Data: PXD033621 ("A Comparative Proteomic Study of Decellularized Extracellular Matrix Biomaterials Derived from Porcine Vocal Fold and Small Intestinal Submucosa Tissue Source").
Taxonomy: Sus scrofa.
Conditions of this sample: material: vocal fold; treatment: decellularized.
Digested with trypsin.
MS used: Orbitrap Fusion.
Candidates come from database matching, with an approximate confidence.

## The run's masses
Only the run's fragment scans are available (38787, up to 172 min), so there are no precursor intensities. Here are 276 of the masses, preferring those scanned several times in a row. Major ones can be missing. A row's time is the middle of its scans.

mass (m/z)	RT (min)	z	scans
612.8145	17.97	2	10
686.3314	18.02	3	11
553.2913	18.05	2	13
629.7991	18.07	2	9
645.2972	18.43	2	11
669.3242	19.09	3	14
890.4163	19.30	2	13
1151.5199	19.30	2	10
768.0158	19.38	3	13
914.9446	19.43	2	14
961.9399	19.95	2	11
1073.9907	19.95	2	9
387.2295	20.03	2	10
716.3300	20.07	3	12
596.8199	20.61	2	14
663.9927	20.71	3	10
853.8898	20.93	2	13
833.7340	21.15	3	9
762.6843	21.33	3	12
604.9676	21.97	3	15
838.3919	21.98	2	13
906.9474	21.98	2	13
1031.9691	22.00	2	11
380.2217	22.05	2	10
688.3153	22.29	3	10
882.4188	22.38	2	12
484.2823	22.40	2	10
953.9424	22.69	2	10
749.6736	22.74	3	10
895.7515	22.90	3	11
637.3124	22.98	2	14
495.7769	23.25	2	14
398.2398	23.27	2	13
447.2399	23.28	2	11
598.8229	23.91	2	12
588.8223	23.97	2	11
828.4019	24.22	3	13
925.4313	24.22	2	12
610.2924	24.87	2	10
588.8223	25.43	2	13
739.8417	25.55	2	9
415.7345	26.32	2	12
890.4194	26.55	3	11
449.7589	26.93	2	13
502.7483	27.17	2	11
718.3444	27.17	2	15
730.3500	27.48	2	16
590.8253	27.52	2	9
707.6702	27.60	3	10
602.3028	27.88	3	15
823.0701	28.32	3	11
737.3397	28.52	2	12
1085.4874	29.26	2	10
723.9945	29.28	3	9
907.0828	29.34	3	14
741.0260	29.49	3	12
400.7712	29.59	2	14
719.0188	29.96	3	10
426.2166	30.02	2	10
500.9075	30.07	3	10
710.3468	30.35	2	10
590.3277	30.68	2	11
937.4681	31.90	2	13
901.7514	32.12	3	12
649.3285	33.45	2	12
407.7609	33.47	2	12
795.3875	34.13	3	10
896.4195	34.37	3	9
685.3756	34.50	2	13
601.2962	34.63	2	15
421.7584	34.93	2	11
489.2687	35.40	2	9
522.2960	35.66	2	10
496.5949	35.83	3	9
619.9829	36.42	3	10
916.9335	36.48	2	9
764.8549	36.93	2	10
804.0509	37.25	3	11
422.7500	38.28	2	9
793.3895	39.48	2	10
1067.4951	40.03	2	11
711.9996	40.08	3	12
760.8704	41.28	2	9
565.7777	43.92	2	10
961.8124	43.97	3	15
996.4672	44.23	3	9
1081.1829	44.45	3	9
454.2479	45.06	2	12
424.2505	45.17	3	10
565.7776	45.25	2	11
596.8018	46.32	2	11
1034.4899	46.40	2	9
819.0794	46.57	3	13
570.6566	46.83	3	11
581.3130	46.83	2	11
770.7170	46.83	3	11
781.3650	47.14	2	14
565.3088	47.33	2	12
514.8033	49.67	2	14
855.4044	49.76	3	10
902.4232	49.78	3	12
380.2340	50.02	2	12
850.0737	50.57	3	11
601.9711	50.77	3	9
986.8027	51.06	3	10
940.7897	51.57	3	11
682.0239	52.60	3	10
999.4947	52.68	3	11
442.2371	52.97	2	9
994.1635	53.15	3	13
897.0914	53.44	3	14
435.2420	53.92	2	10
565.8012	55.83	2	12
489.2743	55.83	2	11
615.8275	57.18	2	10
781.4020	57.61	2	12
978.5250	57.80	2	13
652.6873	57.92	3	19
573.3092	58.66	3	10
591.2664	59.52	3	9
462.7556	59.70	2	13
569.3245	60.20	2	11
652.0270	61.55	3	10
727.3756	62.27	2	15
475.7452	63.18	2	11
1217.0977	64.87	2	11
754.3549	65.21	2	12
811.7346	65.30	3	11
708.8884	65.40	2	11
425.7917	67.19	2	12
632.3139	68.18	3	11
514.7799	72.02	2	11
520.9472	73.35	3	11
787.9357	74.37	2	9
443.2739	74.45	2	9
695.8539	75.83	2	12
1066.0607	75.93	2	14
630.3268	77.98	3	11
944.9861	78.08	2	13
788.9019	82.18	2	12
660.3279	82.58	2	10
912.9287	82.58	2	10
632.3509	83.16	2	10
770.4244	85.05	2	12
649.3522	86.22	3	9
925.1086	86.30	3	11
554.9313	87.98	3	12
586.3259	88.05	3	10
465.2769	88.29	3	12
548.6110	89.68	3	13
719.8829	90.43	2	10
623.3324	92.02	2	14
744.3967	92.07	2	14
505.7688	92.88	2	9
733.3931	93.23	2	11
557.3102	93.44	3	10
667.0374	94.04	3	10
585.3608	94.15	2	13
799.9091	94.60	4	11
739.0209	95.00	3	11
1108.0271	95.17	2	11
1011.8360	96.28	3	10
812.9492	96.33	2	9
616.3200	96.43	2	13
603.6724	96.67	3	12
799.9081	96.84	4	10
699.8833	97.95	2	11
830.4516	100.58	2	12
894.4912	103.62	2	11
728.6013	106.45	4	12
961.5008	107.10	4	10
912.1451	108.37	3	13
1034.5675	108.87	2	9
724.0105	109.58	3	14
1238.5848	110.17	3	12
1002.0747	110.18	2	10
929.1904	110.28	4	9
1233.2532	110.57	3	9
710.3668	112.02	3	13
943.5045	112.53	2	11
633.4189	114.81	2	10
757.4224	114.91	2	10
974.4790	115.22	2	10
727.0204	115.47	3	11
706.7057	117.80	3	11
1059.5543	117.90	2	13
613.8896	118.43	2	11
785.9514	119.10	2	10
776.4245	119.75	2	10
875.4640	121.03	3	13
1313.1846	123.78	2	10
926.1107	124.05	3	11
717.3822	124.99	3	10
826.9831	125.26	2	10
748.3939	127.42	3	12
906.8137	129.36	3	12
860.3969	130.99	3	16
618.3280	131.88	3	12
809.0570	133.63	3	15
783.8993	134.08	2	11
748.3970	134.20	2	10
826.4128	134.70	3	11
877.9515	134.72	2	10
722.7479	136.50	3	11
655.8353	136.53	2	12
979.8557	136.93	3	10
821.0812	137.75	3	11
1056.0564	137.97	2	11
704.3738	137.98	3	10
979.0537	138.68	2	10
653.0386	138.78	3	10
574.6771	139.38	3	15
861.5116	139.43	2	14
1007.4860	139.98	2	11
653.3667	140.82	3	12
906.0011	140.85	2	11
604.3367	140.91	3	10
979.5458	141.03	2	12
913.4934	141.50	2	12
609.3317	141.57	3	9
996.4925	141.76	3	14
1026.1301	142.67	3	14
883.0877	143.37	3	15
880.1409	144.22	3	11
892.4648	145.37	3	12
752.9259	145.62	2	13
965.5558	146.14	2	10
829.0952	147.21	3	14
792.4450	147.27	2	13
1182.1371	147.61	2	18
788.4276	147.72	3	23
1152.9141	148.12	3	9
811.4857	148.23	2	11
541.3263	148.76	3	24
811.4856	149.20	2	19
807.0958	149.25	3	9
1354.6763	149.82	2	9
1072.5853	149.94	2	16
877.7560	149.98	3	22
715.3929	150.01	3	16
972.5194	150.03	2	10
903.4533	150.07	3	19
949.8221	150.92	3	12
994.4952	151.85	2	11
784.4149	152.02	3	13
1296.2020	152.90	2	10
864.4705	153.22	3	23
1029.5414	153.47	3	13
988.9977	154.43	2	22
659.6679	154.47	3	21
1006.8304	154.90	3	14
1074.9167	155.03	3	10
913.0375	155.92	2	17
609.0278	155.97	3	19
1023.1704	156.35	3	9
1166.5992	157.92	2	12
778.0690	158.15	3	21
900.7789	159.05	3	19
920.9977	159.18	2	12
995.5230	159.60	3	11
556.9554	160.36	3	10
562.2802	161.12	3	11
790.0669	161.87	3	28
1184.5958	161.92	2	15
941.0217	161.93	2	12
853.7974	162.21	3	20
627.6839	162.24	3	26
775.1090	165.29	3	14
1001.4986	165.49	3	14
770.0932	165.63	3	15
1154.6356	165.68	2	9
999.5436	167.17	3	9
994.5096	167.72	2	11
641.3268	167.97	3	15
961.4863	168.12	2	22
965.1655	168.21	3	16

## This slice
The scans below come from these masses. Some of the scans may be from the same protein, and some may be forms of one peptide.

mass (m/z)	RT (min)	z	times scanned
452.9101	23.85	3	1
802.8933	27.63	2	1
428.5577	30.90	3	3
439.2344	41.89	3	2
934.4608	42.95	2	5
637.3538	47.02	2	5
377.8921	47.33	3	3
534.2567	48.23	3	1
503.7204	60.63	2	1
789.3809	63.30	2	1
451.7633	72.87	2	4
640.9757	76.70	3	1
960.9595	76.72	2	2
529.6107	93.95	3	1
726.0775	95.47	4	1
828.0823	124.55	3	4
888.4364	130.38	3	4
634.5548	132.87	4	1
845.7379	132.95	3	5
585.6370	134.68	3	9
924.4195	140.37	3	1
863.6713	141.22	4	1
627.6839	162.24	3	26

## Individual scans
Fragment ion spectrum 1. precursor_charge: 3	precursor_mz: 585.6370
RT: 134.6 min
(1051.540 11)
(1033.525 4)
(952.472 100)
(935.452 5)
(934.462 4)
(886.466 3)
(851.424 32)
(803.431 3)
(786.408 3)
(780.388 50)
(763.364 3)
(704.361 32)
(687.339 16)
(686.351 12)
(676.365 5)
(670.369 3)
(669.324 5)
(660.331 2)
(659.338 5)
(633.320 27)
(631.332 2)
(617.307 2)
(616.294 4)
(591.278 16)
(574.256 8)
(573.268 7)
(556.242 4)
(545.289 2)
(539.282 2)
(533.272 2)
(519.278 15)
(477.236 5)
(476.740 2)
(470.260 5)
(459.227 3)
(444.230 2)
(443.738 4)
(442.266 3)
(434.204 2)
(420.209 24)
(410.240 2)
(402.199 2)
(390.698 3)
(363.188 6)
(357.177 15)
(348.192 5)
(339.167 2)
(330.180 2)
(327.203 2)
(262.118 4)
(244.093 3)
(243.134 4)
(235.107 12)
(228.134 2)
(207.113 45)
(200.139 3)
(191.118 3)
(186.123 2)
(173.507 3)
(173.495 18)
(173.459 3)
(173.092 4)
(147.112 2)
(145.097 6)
Leading candidate: SFLENLVTAFNVGSEK (99%)
From: Collagen alpha-1(XIV) chain (A0A480NIR7)
Peaks accounted for: 147.112: y1, 363.188: y3, 420.209: y4, 519.278: y5, 633.320: y6, 780.388: y7, 390.698: y7++, 851.424: y8, 952.472: y9, 476.740: y9++, 1051.540: y10, 235.107: b2, 348.192: b3, 477.236: b4, 591.278: b5, 704.361: b6, 803.431: b7, 173.092: y3-H2O++, 402.199: y4-H2O, 616.294: y6-NH3, 763.364: y7-NH3, 934.462: y9-H2O, 935.452: y9-NH3, 1033.525: y10-H2O, 330.180: b3-H2O, 459.227: b4-H2O, 573.268: b5-H2O, 574.256: b5-NH3, 686.351: b6-H2O, 687.339: b6-NH3, 786.408: b7-NH3, 886.466: b8-H2O, 207.113: a2, 676.365: a6, 200.139: internal-NL-CO, 228.134: internal-NL, 243.134: internal-LE, 244.093: internal-EN, 262.118: internal-FN, 327.203: internal-NLV, 339.167: internal-LEN-H2O, 357.177: internal-LEN, 434.204: internal-TAFN, 470.260: internal-LENL

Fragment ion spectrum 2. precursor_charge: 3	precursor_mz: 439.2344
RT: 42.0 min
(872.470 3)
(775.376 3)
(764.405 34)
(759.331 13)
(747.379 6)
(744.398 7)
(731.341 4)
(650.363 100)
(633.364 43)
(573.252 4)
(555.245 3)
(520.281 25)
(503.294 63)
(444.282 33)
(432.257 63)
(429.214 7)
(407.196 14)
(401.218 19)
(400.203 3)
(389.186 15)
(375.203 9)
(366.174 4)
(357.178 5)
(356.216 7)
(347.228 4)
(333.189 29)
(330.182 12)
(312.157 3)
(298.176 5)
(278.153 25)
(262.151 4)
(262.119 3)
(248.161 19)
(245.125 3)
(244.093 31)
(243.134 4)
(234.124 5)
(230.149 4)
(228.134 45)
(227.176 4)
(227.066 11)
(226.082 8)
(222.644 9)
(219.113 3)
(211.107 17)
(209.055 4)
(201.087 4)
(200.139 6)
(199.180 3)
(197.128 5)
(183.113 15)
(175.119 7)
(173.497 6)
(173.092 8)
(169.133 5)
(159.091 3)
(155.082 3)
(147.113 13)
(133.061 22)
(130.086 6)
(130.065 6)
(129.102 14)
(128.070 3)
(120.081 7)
Leading candidate: AEDKEWLPVTK (90%)
From: Small ribosomal subunit protein uS5 (RPS2, A0A8D0NC99)
Peaks accounted for: 147.113: y1, 248.161: y2, 347.228: y3, 444.282: y4, 222.644: y4++, 201.087: b2, 573.252: b5, 759.331: b6, 129.102: y1-H2O, 130.086: y1-NH3, 230.149: y2-H2O, 555.245: b5-H2O, 173.092: a2, 731.341: a6, 159.091: immonium W

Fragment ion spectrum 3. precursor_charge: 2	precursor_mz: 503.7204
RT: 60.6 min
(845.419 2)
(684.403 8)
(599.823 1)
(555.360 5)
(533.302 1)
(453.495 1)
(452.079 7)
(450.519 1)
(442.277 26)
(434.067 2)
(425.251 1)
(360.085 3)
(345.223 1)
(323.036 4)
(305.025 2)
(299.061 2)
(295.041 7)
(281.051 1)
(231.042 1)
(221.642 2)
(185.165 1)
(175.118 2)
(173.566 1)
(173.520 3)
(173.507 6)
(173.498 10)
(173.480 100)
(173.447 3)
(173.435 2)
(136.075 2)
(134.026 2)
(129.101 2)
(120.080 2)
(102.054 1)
Leading candidate: C(+58.01)C(+58.01)ELPGLR (99%)
From: Collagen alpha-1(XIV) chain (A0A480NIR7)
Peaks accounted for: 175.118: y1, 345.223: y3, 442.277: y4, 221.642: y4++, 555.360: y5, 684.403: y6, 845.419: y7, 323.036: b2, 452.079: b3, 425.251: y4-NH3, 305.025: b2-H2O, 434.067: b3-H2O, 134.026: a1, 295.041: a2, 102.054: immonium E

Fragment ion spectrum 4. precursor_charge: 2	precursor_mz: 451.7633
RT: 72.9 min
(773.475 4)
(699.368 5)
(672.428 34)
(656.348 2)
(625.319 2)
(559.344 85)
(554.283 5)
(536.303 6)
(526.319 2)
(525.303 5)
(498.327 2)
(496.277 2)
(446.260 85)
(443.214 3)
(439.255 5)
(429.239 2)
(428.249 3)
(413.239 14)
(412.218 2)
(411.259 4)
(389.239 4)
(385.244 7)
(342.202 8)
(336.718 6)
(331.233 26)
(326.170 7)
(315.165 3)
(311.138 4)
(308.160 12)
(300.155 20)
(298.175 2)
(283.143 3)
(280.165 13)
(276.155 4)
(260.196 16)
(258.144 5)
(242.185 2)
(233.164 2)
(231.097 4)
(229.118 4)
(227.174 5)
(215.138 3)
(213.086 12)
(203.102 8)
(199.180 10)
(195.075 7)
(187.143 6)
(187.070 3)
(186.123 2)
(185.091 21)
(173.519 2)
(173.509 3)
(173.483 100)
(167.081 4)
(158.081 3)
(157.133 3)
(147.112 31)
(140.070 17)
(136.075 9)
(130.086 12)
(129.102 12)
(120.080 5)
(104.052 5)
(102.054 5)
Leading candidate: ETLLDAIK (98%)
From: Collagen alpha-1(XIV) chain (A0A480NIR7)
Peaks accounted for: 147.112: y1, 260.196: y2, 331.233: y3, 446.260: y4, 559.344: y5, 672.428: y6, 336.718: y6++, 773.475: y7, 231.097: b2, 129.102: y1-H2O, 130.086: y1-NH3, 242.185: y2-H2O, 428.249: y4-H2O, 213.086: b2-H2O, 326.170: b3-H2O, 439.255: b4-H2O, 554.283: b5-H2O, 625.319: b6-H2O, 102.054: a1, 203.102: a2, 187.070: internal-DA, 187.143: internal-TL-CO, 199.180: internal-LL-CO, 215.138: internal-TL, 227.174: internal-LL, 229.118: internal-LD, 300.155: internal-LDA, 342.202: internal-LLD, 413.239: internal-LLDA

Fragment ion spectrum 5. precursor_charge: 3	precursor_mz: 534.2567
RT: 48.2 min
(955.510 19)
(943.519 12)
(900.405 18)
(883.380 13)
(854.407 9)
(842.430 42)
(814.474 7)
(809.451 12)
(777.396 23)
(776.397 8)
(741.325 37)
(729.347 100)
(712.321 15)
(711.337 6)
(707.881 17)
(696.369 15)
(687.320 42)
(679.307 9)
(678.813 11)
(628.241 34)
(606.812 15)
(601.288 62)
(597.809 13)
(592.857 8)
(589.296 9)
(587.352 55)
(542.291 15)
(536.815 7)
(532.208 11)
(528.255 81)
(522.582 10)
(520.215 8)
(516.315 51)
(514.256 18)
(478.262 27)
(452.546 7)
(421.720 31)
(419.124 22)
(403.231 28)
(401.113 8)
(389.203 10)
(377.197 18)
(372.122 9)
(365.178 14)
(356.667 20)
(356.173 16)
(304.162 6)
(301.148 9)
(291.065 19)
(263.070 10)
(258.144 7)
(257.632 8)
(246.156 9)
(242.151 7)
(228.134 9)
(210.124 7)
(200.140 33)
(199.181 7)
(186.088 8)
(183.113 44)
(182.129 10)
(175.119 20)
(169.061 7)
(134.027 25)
Leading candidate: QVC(+58.01)EQLIQSHMAR (99%)
From: Collagen alpha-1(XIV) chain (A0A480NIR7)
Peaks accounted for: 175.119: y1, 246.156: y2, 377.197: y3, 514.256: y4, 257.632: y4++, 601.288: y5, 301.148: y5++, 729.347: y6, 365.178: y6++, 842.430: y7, 421.720: y7++, 955.510: y8, 478.262: y8++, 542.291: y9++, 606.812: y10++, 687.320: y11++, 228.134: b2, 711.337: y6-H2O, 712.321: y6-NH3, 356.173: y6-H2O++, 356.667: y6-NH3++, 597.809: y10-H2O++, 210.124: b2-H2O, 372.122: b3-NH3, 628.241: b5-H2O, 741.325: b6-H2O, 854.407: b7-H2O, 200.140: a2, 528.255: precursor-H2O+++, 242.151: internal-QL, 263.070: internal-C(+58.01)E-CO, 291.065: internal-C(+58.01)E, 401.113: internal-C(+58.01)EQ-H2O, 419.124: internal-C(+58.01)EQ, 532.208: internal-C(+58.01)EQL
Probable co-eluting peptide: ANDDLKENIAIVER/3 at m/z 533.95, with 186.088: b2, 304.162: y2, 403.231: y3, 516.315: y4, 587.352: y5, 814.474: y7, 900.405: b8, 943.519: y8

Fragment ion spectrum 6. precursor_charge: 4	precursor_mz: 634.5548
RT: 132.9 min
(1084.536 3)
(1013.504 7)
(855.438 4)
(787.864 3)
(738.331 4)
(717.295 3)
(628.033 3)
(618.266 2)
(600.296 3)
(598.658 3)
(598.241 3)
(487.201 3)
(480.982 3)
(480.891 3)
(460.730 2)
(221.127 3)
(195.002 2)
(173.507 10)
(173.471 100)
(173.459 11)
Leading candidate: IEDELITFVC(+58.01)ETASATC(+58.01)PLVHK (90%)
From: Collagen alpha-1(XIV) chain (A0A480NIR7)
Peaks accounted for: 855.438: y7, 1013.504: y9, 1084.536: y10, 738.331: y13++, 787.864: y14++, 487.201: b4, 600.296: b5

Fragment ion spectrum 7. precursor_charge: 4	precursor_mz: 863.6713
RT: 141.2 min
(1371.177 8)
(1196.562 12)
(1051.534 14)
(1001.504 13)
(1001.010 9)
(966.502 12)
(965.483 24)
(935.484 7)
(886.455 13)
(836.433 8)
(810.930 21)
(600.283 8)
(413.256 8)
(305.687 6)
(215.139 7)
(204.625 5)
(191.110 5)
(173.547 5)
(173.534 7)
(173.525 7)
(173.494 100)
Leading candidate: IEDELITFVC(+58.01)ETASATC(+58.01)PLVHKDGIDLAGFK (60%)
From: Collagen alpha-1(XIV) chain (A0A480NIR7), if the peptide is right
Peaks accounted for: 935.484: y9, 886.455: y16++, 965.483: y18++, 1001.010: y19++, 1051.534: y20++, 1196.562: y22++, 600.283: b5, 215.139: a2, 1001.504: y19++ isotope

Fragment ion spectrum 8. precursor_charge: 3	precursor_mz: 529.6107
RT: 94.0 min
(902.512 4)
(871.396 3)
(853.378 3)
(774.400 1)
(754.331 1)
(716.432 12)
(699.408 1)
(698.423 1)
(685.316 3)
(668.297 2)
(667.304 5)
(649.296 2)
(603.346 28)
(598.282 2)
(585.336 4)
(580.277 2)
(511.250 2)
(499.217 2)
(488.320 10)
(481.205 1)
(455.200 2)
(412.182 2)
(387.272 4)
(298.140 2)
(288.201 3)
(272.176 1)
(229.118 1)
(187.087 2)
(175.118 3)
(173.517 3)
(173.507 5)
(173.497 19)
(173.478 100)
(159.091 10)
Leading candidate: VPEANSSWLDTVIR (99%)
From: Acetyltransferase component of pyruvate dehydrogenase complex (DLAT, A0A5G2R3I6)
Peaks accounted for: 175.118: y1, 288.201: y2, 387.272: y3, 488.320: y4, 603.346: y5, 716.432: y6, 902.512: y7, 511.250: b5, 598.282: b6, 685.316: b7, 871.396: b8, 585.336: y5-H2O, 698.423: y6-H2O, 699.408: y6-NH3, 580.277: b6-H2O, 667.304: b7-H2O, 853.378: b8-H2O, 229.118: internal-LD, 298.140: internal-PEA, 412.182: internal-PEAN, 499.217: internal-PEANS, 159.091: immonium W

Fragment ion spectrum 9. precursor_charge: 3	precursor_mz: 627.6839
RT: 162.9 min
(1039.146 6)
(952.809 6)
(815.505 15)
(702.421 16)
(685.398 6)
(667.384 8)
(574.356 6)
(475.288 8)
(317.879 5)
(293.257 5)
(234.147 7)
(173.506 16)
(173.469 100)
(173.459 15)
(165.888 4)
Leading candidate: YLEFISEAIIQVLQSK (90%)
From: Myoglobin (MB, P02189)
Peaks accounted for: 234.147: y2, 475.288: y4, 574.356: y5, 702.421: y6, 815.505: y7, 685.398: y6-NH3

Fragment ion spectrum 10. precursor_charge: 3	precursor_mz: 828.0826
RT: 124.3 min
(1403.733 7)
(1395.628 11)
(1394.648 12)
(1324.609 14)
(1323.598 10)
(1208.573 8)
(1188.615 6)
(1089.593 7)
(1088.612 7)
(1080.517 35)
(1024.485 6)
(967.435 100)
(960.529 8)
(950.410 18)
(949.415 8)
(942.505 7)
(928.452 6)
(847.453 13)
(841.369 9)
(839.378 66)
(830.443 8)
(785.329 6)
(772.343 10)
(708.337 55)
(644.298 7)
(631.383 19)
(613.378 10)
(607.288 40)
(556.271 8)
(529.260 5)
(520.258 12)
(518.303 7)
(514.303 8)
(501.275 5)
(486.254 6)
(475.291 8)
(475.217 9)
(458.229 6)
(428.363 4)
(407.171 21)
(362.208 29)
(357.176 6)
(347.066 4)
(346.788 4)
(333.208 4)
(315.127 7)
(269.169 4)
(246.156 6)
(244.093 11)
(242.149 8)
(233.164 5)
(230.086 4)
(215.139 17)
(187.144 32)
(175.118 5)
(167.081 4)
Leading candidate: TLFLGVTDLQADQIQMTSLC(+58.01)AR (99%)
From: Collagen alpha-1(XIV) chain (A0A480NIR7)
Peaks accounted for: 175.118: y1, 246.156: y2, 407.171: y3, 520.258: y4, 607.288: y5, 708.337: y6, 839.378: y7, 967.435: y8, 1080.517: y9, 1208.573: y10, 1323.598: y11, 1394.648: y12, 215.139: b2, 362.208: b3, 475.291: b4, 631.383: b6, 847.453: b8, 960.529: b9, 1088.612: b10, 949.415: y8-H2O, 950.410: y8-NH3, 475.217: y8-H2O++, 514.303: b5-H2O, 613.378: b6-H2O, 187.144: a2, 242.149: internal-LQ, 244.093: internal-DQ, 315.127: internal-QAD, 357.176: internal-DLQ, 1324.609: y11 isotope

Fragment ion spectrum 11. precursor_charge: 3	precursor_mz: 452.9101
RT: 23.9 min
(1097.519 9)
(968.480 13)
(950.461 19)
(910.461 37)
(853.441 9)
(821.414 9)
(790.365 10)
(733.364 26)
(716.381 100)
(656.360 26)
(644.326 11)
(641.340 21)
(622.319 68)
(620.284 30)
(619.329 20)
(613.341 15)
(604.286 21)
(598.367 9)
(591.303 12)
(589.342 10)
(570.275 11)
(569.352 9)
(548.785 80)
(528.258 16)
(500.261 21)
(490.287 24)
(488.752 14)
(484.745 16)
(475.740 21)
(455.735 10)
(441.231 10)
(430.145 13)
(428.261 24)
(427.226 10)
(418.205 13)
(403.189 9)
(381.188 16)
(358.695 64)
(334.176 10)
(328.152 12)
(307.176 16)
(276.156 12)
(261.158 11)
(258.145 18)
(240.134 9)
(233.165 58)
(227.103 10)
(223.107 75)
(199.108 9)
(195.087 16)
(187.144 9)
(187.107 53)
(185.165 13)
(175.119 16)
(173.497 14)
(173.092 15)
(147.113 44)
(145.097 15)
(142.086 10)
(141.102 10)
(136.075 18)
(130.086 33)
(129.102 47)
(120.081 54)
Leading candidate: LFK(+58.01)GHPETLEK (75%)
From: Myoglobin (MB, P02189), if the peptide is right
Peaks accounted for: 147.113: y1, 276.156: y2, 490.287: y4, 619.329: y5, 716.381: y6, 358.695: y6++, 853.441: y7, 427.226: y7++, 910.461: y8, 455.735: y8++, 548.785: y9++, 622.319: y10++, 261.158: b2, 641.340: b5, 968.480: b8, 484.745: b8++, 129.102: y1-H2O, 130.086: y1-NH3, 258.145: y2-H2O, 475.740: b8-H2O++, 233.165: a2, 613.341: a5, 195.087: internal-GH, 199.108: internal-PE-CO, 227.103: internal-PE, 328.152: internal-PET, 334.176: internal-FK(+58.01), 381.188: internal-K(+58.01)GH, 441.231: internal-PETL, 528.258: internal-FK(+58.01)GH, 570.275: internal-PETLE, 120.081: immonium F

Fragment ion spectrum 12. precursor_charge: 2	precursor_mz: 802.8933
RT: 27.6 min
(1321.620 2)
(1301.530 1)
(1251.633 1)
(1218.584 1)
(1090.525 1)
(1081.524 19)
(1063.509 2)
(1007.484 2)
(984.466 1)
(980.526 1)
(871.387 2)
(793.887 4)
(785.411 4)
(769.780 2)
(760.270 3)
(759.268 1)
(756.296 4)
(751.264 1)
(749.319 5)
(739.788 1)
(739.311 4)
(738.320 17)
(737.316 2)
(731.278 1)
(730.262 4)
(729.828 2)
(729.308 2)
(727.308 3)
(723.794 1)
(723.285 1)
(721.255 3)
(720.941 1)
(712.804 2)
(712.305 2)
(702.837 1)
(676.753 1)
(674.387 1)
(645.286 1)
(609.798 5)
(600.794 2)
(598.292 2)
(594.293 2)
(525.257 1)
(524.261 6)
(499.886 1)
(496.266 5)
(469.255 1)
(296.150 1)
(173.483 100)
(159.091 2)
Leading candidate: VTWHPLSADEGQHK (99%)
From: Collagen alpha-1(XIV) chain (A0A480NIR7)
Peaks accounted for: 469.255: y4, 598.292: y5, 871.387: y8, 984.466: y9, 1081.524: y10, 1218.584: y11, 609.798: y11++, 702.837: y12++, 524.261: b4, 1007.484: b9, 1321.620: b12, 729.828: b13++, 1063.509: y10-H2O, 600.794: y11-H2O++, 496.266: a4, 793.887: precursor-H2O++, 159.091: immonium W

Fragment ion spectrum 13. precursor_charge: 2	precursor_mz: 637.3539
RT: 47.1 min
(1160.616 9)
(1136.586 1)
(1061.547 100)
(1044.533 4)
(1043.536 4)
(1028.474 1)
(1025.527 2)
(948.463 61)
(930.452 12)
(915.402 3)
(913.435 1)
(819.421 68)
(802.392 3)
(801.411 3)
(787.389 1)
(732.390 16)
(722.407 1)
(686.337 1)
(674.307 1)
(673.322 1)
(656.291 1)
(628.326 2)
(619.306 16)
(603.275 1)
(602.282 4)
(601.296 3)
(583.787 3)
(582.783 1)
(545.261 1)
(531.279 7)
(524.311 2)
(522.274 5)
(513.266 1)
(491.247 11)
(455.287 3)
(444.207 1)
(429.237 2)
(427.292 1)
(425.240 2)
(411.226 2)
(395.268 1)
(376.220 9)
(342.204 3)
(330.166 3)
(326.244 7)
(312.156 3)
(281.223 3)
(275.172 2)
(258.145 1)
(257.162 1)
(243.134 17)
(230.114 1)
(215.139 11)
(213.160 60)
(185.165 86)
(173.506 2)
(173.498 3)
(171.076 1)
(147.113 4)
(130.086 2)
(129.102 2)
Leading candidate: IVIESLQDTQK (99%)
From: Collagen alpha-1(XIV) chain (A0A480NIR7)
Peaks accounted for: 147.113: y1, 275.172: y2, 376.220: y3, 491.247: y4, 619.306: y5, 732.390: y6, 819.421: y7, 948.463: y8, 1061.547: y9, 531.279: y9++, 1160.616: y10, 213.160: b2, 326.244: b3, 455.287: b4, 129.102: y1-H2O, 130.086: y1-NH3, 257.162: y2-H2O, 258.145: y2-NH3, 601.296: y5-H2O, 602.282: y5-NH3, 801.411: y7-H2O, 802.392: y7-NH3, 930.452: y8-H2O, 1043.536: y9-H2O, 522.274: y9-H2O++, 524.311: b5-H2O, 185.165: a2, 427.292: a4, 215.139: internal-IE-CO, 230.114: internal-TQ, 243.134: internal-IE, 312.156: internal-IES-H2O, 330.166: internal-IES, 342.204: internal-VIE, 429.237: internal-VIES, 444.207: internal-SLQD, 1044.533: y9-H2O isotope

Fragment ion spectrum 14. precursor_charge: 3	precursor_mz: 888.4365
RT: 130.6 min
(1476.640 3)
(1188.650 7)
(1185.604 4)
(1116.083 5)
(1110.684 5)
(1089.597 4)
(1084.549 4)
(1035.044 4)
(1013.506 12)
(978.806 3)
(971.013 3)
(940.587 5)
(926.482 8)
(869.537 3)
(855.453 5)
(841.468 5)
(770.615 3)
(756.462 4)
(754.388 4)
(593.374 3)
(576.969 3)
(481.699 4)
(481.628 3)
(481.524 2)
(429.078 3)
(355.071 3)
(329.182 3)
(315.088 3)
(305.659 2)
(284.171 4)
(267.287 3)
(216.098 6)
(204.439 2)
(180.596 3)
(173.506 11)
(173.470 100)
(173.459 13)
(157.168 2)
Against scan 6, this peptide measures about 128.10 Da heavier. Shared peaks include scan 6's y7, y9 and y10.
Leading candidate: KIEDELITFVC(+58.01)ETASATC(+58.01)PLVHK (99%)
From: Collagen alpha-1(XIV) chain (A0A480NIR7)
Peaks accounted for: 284.171: y2, 593.374: y5, 754.388: y6, 855.453: y7, 926.482: y8, 1013.506: y9, 1084.549: y10, 1185.604: y11, 841.468: b7, 1089.597: b9, 1188.650: b10

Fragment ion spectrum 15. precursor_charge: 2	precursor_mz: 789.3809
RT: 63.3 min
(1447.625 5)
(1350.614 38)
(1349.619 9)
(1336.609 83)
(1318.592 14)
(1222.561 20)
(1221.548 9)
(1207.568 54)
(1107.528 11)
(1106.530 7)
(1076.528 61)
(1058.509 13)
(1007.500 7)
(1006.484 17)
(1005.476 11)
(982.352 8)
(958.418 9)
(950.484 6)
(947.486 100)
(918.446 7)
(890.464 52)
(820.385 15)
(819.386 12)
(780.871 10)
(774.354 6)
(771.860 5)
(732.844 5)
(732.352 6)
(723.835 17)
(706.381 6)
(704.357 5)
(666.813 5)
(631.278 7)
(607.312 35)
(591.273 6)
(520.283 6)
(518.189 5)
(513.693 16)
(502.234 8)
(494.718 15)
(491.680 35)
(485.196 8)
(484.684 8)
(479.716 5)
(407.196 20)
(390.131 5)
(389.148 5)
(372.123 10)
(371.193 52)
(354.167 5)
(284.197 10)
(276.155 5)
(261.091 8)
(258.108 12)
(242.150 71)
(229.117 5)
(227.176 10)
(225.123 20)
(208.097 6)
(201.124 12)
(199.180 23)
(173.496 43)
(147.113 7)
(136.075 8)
Leading candidate: LQEMEGPSVSIMEK (99%)
From: Collagen alpha-1(XIV) chain (A0A480NIR7)
Peaks accounted for: 147.113: y1, 276.155: y2, 407.196: y3, 520.283: y4, 607.312: y5, 706.381: y6, 890.464: y8, 947.486: y9, 1076.528: y10, 1207.568: y11, 1336.609: y12, 732.844: y13++, 242.150: b2, 371.193: b3, 502.234: b4, 631.278: b5, 1058.509: y10-H2O, 1318.592: y12-H2O, 723.835: y13-H2O++, 225.123: b2-NH3, 354.167: b3-NH3, 780.871: precursor-NH3++, 201.124: internal-SI, 258.108: internal-QE, 261.091: internal-EM, 372.123: internal-EME-H2O, 389.148: internal-QEM, 390.131: internal-EME, 518.189: internal-QEME
Probable co-eluting peptide: ILGADTSVDLEETGR/2 at m/z 788.40, with 227.176: b2, 284.197: b3, 591.273: y5, 704.357: y6, 819.386: y7, 1106.530: y10, 1349.619: y13

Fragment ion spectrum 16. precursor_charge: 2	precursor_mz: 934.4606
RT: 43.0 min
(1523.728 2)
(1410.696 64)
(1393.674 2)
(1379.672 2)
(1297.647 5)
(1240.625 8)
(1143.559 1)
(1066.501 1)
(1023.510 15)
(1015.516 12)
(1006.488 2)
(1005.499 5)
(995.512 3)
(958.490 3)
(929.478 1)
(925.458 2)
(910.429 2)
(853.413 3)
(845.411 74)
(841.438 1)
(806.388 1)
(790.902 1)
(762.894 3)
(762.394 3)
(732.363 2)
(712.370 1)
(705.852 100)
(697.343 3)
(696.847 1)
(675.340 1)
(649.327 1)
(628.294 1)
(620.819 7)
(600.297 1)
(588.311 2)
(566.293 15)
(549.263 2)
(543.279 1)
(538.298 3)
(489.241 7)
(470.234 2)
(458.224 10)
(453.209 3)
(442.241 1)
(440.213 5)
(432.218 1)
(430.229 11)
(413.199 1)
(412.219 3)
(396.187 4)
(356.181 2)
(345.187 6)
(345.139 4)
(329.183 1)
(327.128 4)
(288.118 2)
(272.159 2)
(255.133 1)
Leading candidate: GETGLP(+15.99)GPQGIP(+15.99)GSVGSP(+15.99)GR (75%)
From: Collagen alpha-1(XIV) chain (A0A480NIR7), if the peptide is right
Peaks accounted for: 345.187: y3, 432.218: y4, 489.241: y5, 588.311: y6, 675.340: y7, 732.363: y8, 845.411: y9, 958.490: y10, 1015.516: y11, 1240.625: y13, 620.819: y13++, 1297.647: y14, 649.327: y14++, 1410.696: y15, 705.852: y15++, 762.394: y16++, 790.902: y17++, 288.118: b3, 345.139: b4, 458.224: b5, 628.294: b7, 853.413: b9, 910.429: b10, 1023.510: b11, 1379.672: b15, 1523.728: b17, 1393.674: y15-NH3, 696.847: y15-H2O++, 697.343: y15-NH3++, 327.128: b4-H2O, 440.213: b5-H2O, 1005.499: b11-H2O, 1006.488: b11-NH3, 430.229: a5, 600.297: a7, 995.512: a11, 925.458: precursor-H2O++, 272.159: internal-TGL, 396.187: internal-P(+15.99)GPQ, 412.219: internal-QGIP(+15.99), 453.209: internal-P(+15.99)GPQG, 566.293: internal-P(+15.99)GPQGI, 762.894: y16++ isotope

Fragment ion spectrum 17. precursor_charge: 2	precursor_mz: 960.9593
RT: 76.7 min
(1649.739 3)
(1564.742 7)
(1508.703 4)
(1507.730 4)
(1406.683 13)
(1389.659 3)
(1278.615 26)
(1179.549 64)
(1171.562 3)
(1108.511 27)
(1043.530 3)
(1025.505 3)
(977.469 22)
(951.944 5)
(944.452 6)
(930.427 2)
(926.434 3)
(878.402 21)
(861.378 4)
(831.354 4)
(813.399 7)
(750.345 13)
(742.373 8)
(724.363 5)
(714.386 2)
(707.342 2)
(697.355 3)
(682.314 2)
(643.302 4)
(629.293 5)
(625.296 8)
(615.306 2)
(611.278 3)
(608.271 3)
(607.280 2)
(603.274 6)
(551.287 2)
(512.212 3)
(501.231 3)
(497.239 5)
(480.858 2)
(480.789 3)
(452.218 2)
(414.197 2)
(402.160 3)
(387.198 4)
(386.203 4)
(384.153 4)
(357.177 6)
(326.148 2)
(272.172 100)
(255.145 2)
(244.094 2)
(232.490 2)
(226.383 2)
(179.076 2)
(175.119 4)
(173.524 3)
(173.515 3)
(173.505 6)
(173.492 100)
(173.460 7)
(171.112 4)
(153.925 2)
Leading candidate: IGADGTQVAMVQFTDDPR (99%)
From: Collagen alpha-1(XIV) chain (A0A480NIR7)
Peaks accounted for: 175.119: y1, 272.172: y2, 387.198: y3, 603.274: y5, 750.345: y6, 878.402: y7, 977.469: y8, 1108.511: y9, 1179.549: y10, 1278.615: y11, 1406.683: y12, 1507.730: y13, 1564.742: y14, 171.112: b2, 357.177: b4, 414.197: b5, 643.302: b7, 742.373: b8, 944.452: b10, 1043.530: b11, 1649.739: b16, 255.145: y2-NH3, 861.378: y7-NH3, 1389.659: y12-NH3, 497.239: b6-H2O, 625.296: b7-H2O, 724.363: b8-H2O, 926.434: b10-H2O, 1025.505: b11-H2O, 386.203: a5, 615.306: a7, 951.944: precursor-H2O++, 244.094: internal-GAD, 402.160: internal-DGTQ

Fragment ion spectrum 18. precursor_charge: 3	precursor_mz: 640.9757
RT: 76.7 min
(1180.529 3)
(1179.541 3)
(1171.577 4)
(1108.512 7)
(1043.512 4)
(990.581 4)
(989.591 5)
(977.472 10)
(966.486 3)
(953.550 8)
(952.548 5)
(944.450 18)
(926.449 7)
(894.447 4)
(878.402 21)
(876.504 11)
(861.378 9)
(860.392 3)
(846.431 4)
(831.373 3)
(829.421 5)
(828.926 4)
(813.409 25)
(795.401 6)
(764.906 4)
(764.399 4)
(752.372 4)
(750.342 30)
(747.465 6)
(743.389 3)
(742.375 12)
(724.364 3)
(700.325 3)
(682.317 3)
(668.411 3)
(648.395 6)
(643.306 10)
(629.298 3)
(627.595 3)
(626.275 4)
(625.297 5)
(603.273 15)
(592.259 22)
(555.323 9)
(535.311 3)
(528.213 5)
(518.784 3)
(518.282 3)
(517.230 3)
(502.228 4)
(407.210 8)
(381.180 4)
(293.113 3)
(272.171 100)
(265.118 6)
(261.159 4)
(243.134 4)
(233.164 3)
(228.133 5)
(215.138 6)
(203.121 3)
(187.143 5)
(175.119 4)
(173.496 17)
The same neutral mass as scan 17, at another charge and at about the same time. Recurring here: that scan's y1, y2, y5, y6, y7, y8, y9 and y10.
Leading candidate: IGADGTQVAMVQFTDDPR (99%)
From: Collagen alpha-1(XIV) chain (A0A480NIR7)
Peaks accounted for: 175.119: y1, 272.171: y2, 502.228: y4, 603.273: y5, 750.342: y6, 878.402: y7, 977.472: y8, 1108.512: y9, 1179.541: y10, 643.306: b7, 742.375: b8, 813.409: b9, 944.450: b10, 1043.512: b11, 1171.577: b12, 860.392: y7-H2O, 861.378: y7-NH3, 831.373: y15-H2O++, 625.297: b7-H2O, 626.275: b7-NH3, 724.364: b8-H2O, 795.401: b9-H2O, 926.449: b10-H2O, 228.133: internal-QV

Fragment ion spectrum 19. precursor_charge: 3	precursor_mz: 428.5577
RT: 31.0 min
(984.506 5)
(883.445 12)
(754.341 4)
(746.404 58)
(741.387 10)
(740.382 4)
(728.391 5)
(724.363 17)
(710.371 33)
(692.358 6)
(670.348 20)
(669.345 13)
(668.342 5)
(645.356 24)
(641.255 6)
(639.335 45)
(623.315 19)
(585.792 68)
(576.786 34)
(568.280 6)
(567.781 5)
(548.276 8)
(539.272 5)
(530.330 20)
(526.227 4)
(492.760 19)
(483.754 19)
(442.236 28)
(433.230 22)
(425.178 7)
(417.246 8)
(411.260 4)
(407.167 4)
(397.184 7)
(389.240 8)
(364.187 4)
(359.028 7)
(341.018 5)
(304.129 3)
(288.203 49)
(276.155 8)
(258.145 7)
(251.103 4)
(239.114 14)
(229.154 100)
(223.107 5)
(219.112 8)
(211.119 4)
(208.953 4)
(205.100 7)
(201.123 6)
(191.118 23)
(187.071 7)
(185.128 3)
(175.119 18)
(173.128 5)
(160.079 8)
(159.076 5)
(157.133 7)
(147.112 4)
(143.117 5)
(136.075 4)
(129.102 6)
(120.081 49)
Leading candidate: IGETHTDIELR (99%)
From: Collagen alpha-1(XIV) chain (A0A480NIR7)
Peaks accounted for: 175.119: y1, 288.203: y2, 417.246: y3, 530.330: y4, 645.356: y5, 746.404: y6, 442.236: y7++, 984.506: y8, 492.760: y8++, 585.792: y10++, 754.341: b7, 728.391: y6-H2O, 433.230: y7-H2O++, 483.754: y8-H2O++, 548.276: y9-H2O++, 576.786: y10-H2O++, 143.117: a2, 159.076: internal-GE-CO, 187.071: internal-GE, 211.119: internal-TH-CO, 239.114: internal-TH, 425.178: internal-GETH

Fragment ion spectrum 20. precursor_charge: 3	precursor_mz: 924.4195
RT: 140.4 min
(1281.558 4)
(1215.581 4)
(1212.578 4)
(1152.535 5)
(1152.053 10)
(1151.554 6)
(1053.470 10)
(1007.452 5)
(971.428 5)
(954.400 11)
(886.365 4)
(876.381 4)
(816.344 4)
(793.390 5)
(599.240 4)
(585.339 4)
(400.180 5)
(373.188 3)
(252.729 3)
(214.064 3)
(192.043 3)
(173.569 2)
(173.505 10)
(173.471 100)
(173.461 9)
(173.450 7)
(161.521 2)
Leading candidate: GPN(+0.98)GNSAPFQLQMFDIVC(+58.01)STSWANK (65%); or GPNGN(+0.98)SAPFQLQMFDIVC(+58.01)STSWANK (15%)
The peaks do not settle the modification site.
From: Collagen alpha-1(XIV) chain (A0A480NIR7), if the peptide is right
Peaks accounted for (first sequence): 793.390: y7, 954.400: y8, 1053.470: y9, 1281.558: y11, 599.240: b7, 971.428: b10, 1212.578: b12

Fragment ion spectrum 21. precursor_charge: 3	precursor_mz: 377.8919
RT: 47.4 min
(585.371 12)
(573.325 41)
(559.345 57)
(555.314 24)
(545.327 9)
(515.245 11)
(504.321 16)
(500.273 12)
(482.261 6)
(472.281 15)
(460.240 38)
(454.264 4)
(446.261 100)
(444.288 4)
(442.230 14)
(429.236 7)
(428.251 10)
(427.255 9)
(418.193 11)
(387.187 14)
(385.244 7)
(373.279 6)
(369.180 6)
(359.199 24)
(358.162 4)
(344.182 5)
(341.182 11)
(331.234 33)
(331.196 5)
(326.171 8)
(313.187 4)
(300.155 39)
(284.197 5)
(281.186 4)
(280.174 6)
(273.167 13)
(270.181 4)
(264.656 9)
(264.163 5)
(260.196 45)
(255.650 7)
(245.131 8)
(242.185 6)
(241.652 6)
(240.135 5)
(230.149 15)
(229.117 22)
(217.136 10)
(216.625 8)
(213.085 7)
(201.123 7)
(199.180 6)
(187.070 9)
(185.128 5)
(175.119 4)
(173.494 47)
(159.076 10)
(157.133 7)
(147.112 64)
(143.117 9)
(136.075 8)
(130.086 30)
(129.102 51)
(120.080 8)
Compared with scan 4, the neutral mass is about 229.14 Da heavier. The peaks in common include scan 4's y1, y2, y3, y4 and y5. Moved by the same mass: that scan's b2 to 460.240 (b4 here).
Leading candidate: TKETLLDAIK (99%)
From: Collagen alpha-1(XIV) chain (A0A480NIR7)
Peaks accounted for: 147.112: y1, 260.196: y2, 331.234: y3, 446.261: y4, 559.345: y5, 280.174: y5++, 230.149: b2, 460.240: b4, 573.325: b5, 129.102: y1-H2O, 130.086: y1-NH3, 242.185: y2-H2O, 428.251: y4-H2O, 429.236: y4-NH3, 341.182: b3-H2O, 442.230: b4-H2O, 555.314: b5-H2O, 331.196: a3, 545.327: a5, 157.133: internal-AI-CO, 159.076: internal-DA-CO, 185.128: internal-AI, 187.070: internal-DA, 201.123: internal-LD-CO, 229.117: internal-LD, 300.155: internal-LDA, 326.171: internal-ETL-H2O, 344.182: internal-ETL

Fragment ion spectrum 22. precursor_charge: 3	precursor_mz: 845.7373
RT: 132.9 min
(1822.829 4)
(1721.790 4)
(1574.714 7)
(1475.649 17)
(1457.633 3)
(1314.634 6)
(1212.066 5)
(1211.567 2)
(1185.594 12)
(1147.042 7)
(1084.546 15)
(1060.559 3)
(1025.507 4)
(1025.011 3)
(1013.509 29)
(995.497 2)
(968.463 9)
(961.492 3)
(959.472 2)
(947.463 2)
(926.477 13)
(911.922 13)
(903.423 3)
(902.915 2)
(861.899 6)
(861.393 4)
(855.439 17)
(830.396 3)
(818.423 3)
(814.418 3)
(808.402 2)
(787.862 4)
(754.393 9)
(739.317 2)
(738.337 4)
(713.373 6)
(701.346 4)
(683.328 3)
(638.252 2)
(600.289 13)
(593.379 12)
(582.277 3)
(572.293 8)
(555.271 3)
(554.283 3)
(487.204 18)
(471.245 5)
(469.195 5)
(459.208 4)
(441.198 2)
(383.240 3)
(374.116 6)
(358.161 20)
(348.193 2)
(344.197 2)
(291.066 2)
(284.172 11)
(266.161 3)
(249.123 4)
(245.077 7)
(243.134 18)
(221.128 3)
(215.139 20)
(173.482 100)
Same neutral mass as scan 6, in a different charge state and at about the same time. The peaks in common include scan 6's b4, b5, y7, y9, y10 and y14++.
Leading candidate: IEDELITFVC(+58.01)ETASATC(+58.01)PLVHK (99%)
From: Collagen alpha-1(XIV) chain (A0A480NIR7)
Peaks accounted for: 284.172: y2, 383.240: y3, 593.379: y5, 754.393: y6, 855.439: y7, 926.477: y8, 1013.509: y9, 1084.546: y10, 1185.594: y11, 1314.634: y12, 1475.649: y13, 1574.714: y14, 787.862: y14++, 1721.790: y15, 861.393: y15++, 1822.829: y16, 911.922: y16++, 968.463: y17++, 1025.011: y18++, 1147.042: y20++, 1211.567: y21++, 243.134: b2, 358.161: b3, 487.204: b4, 600.289: b5, 713.373: b6, 814.418: b7, 961.492: b8, 1060.559: b9, 266.161: y2-H2O, 995.497: y9-H2O, 1457.633: y13-H2O, 902.915: y16-H2O++, 469.195: b4-H2O, 582.277: b5-H2O, 215.139: a2, 459.208: a4, 572.293: a5, 221.128: internal-TF-CO, 245.077: internal-ED, 249.123: internal-TF, 291.066: internal-C(+58.01)E, 348.193: internal-TFV, 374.116: internal-EDE, 471.245: internal-DELI, 861.899: y15++ isotope, 903.423: y16-H2O++ isotope, 1025.507: y18++ isotope, 1212.066: y21++ isotope

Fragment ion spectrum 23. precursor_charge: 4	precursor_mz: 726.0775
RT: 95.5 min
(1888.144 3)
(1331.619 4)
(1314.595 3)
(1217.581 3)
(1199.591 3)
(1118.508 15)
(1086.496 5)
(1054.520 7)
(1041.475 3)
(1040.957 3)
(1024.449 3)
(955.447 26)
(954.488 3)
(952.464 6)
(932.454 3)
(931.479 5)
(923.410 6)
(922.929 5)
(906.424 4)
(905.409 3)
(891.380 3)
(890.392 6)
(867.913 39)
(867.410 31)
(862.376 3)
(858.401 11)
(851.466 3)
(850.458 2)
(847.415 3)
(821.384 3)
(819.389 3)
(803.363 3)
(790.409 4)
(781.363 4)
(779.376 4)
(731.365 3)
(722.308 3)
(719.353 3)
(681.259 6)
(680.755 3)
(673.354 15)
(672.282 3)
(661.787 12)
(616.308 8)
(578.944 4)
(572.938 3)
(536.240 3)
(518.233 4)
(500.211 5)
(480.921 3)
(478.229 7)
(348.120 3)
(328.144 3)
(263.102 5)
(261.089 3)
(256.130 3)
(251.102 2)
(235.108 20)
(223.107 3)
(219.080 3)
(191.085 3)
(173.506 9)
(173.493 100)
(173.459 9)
Leading candidate: DFSSVEGVSMEPGTFNVYPC(+58.01)YHLHK (90%)
From: Collagen alpha-1(XIV) chain (A0A480NIR7)
Peaks accounted for: 858.401: y6, 955.447: y7, 478.229: y7++, 1118.508: y8, 1217.581: y9, 1331.619: y10, 867.410: y14++, 1040.957: y17++, 263.102: b2, 536.240: b5, 722.308: b7, 821.384: b8, 1314.595: y10-NH3, 781.363: y12-H2O++, 922.929: y15-H2O++, 923.410: y15-NH3++, 518.233: b5-H2O, 803.363: b8-H2O, 890.392: b9-H2O, 235.108: a2, 256.130: internal-PGT, 348.120: internal-SME, 616.308: internal-PGTFNV, 672.282: internal-PC(+58.01)YHL, 867.913: y14++ isotope

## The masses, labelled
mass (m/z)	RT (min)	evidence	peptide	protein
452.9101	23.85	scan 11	LFK(+58.01)GHPETLEK (uncertain)	MB, if the peptide is right
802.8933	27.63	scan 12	VTWHPLSADEGQHK	Collagen alpha-1(XIV) chain (A0A480NIR7)
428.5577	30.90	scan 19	IGETHTDIELR	Collagen alpha-1(XIV) chain (A0A480NIR7)
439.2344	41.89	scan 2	AEDKEWLPVTK	RPS2
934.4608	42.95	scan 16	GETGLP(+15.99)GPQGIP(+15.99)GSVGSP(+15.99)GR (uncertain)	Collagen alpha-1(XIV) chain (A0A480NIR7), if the peptide is right
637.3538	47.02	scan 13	IVIESLQDTQK	Collagen alpha-1(XIV) chain (A0A480NIR7)
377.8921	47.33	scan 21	TKETLLDAIK	Collagen alpha-1(XIV) chain (A0A480NIR7)
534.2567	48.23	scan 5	QVC(+58.01)EQLIQSHMAR	Collagen alpha-1(XIV) chain (A0A480NIR7)
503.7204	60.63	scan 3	C(+58.01)C(+58.01)ELPGLR	Collagen alpha-1(XIV) chain (A0A480NIR7)
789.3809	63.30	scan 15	LQEMEGPSVSIMEK	Collagen alpha-1(XIV) chain (A0A480NIR7)
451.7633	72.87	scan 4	ETLLDAIK	Collagen alpha-1(XIV) chain (A0A480NIR7)
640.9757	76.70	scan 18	IGADGTQVAMVQFTDDPR	Collagen alpha-1(XIV) chain (A0A480NIR7)
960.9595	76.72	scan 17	IGADGTQVAMVQFTDDPR	Collagen alpha-1(XIV) chain (A0A480NIR7)
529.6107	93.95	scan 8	VPEANSSWLDTVIR	DLAT
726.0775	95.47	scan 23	DFSSVEGVSMEPGTFNVYPC(+58.01)YHLHK	Collagen alpha-1(XIV) chain (A0A480NIR7)
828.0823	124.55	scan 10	TLFLGVTDLQADQIQMTSLC(+58.01)AR	Collagen alpha-1(XIV) chain (A0A480NIR7)
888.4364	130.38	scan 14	KIEDELITFVC(+58.01)ETASATC(+58.01)PLVHK	Collagen alpha-1(XIV) chain (A0A480NIR7)
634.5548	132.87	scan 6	IEDELITFVC(+58.01)ETASATC(+58.01)PLVHK	Collagen alpha-1(XIV) chain (A0A480NIR7)
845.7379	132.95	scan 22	IEDELITFVC(+58.01)ETASATC(+58.01)PLVHK	Collagen alpha-1(XIV) chain (A0A480NIR7)
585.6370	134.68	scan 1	SFLENLVTAFNVGSEK	Collagen alpha-1(XIV) chain (A0A480NIR7)
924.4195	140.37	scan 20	GPN(+0.98)GNSAPFQLQMFDIVC(+58.01)STSWANK (uncertain)	Collagen alpha-1(XIV) chain (A0A480NIR7), if the peptide is right
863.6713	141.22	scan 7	IEDELITFVC(+58.01)ETASATC(+58.01)PLVHKDGIDLAGFK (uncertain)	Collagen alpha-1(XIV) chain (A0A480NIR7), if the peptide is right
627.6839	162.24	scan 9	YLEFISEAIIQVLQSK	MB

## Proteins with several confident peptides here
- Scans 1, 3, 4, 5, 6, 10, 12, 13, 14, 15, 17, 18, 19, 21, 22 and 23: 14 peptides of Collagen alpha-1(XIV) chain (A0A480NIR7). These scans cover residues 179-194, 492-502, 642-655, 917-938, 950-960, 991-1004, 1065-1082, 1092-1101, 1200-1222, 1242-1266, 1432-1439 and 1622-1634 of its 1796 residues. Scans 7, 16 and 20 may belong here too.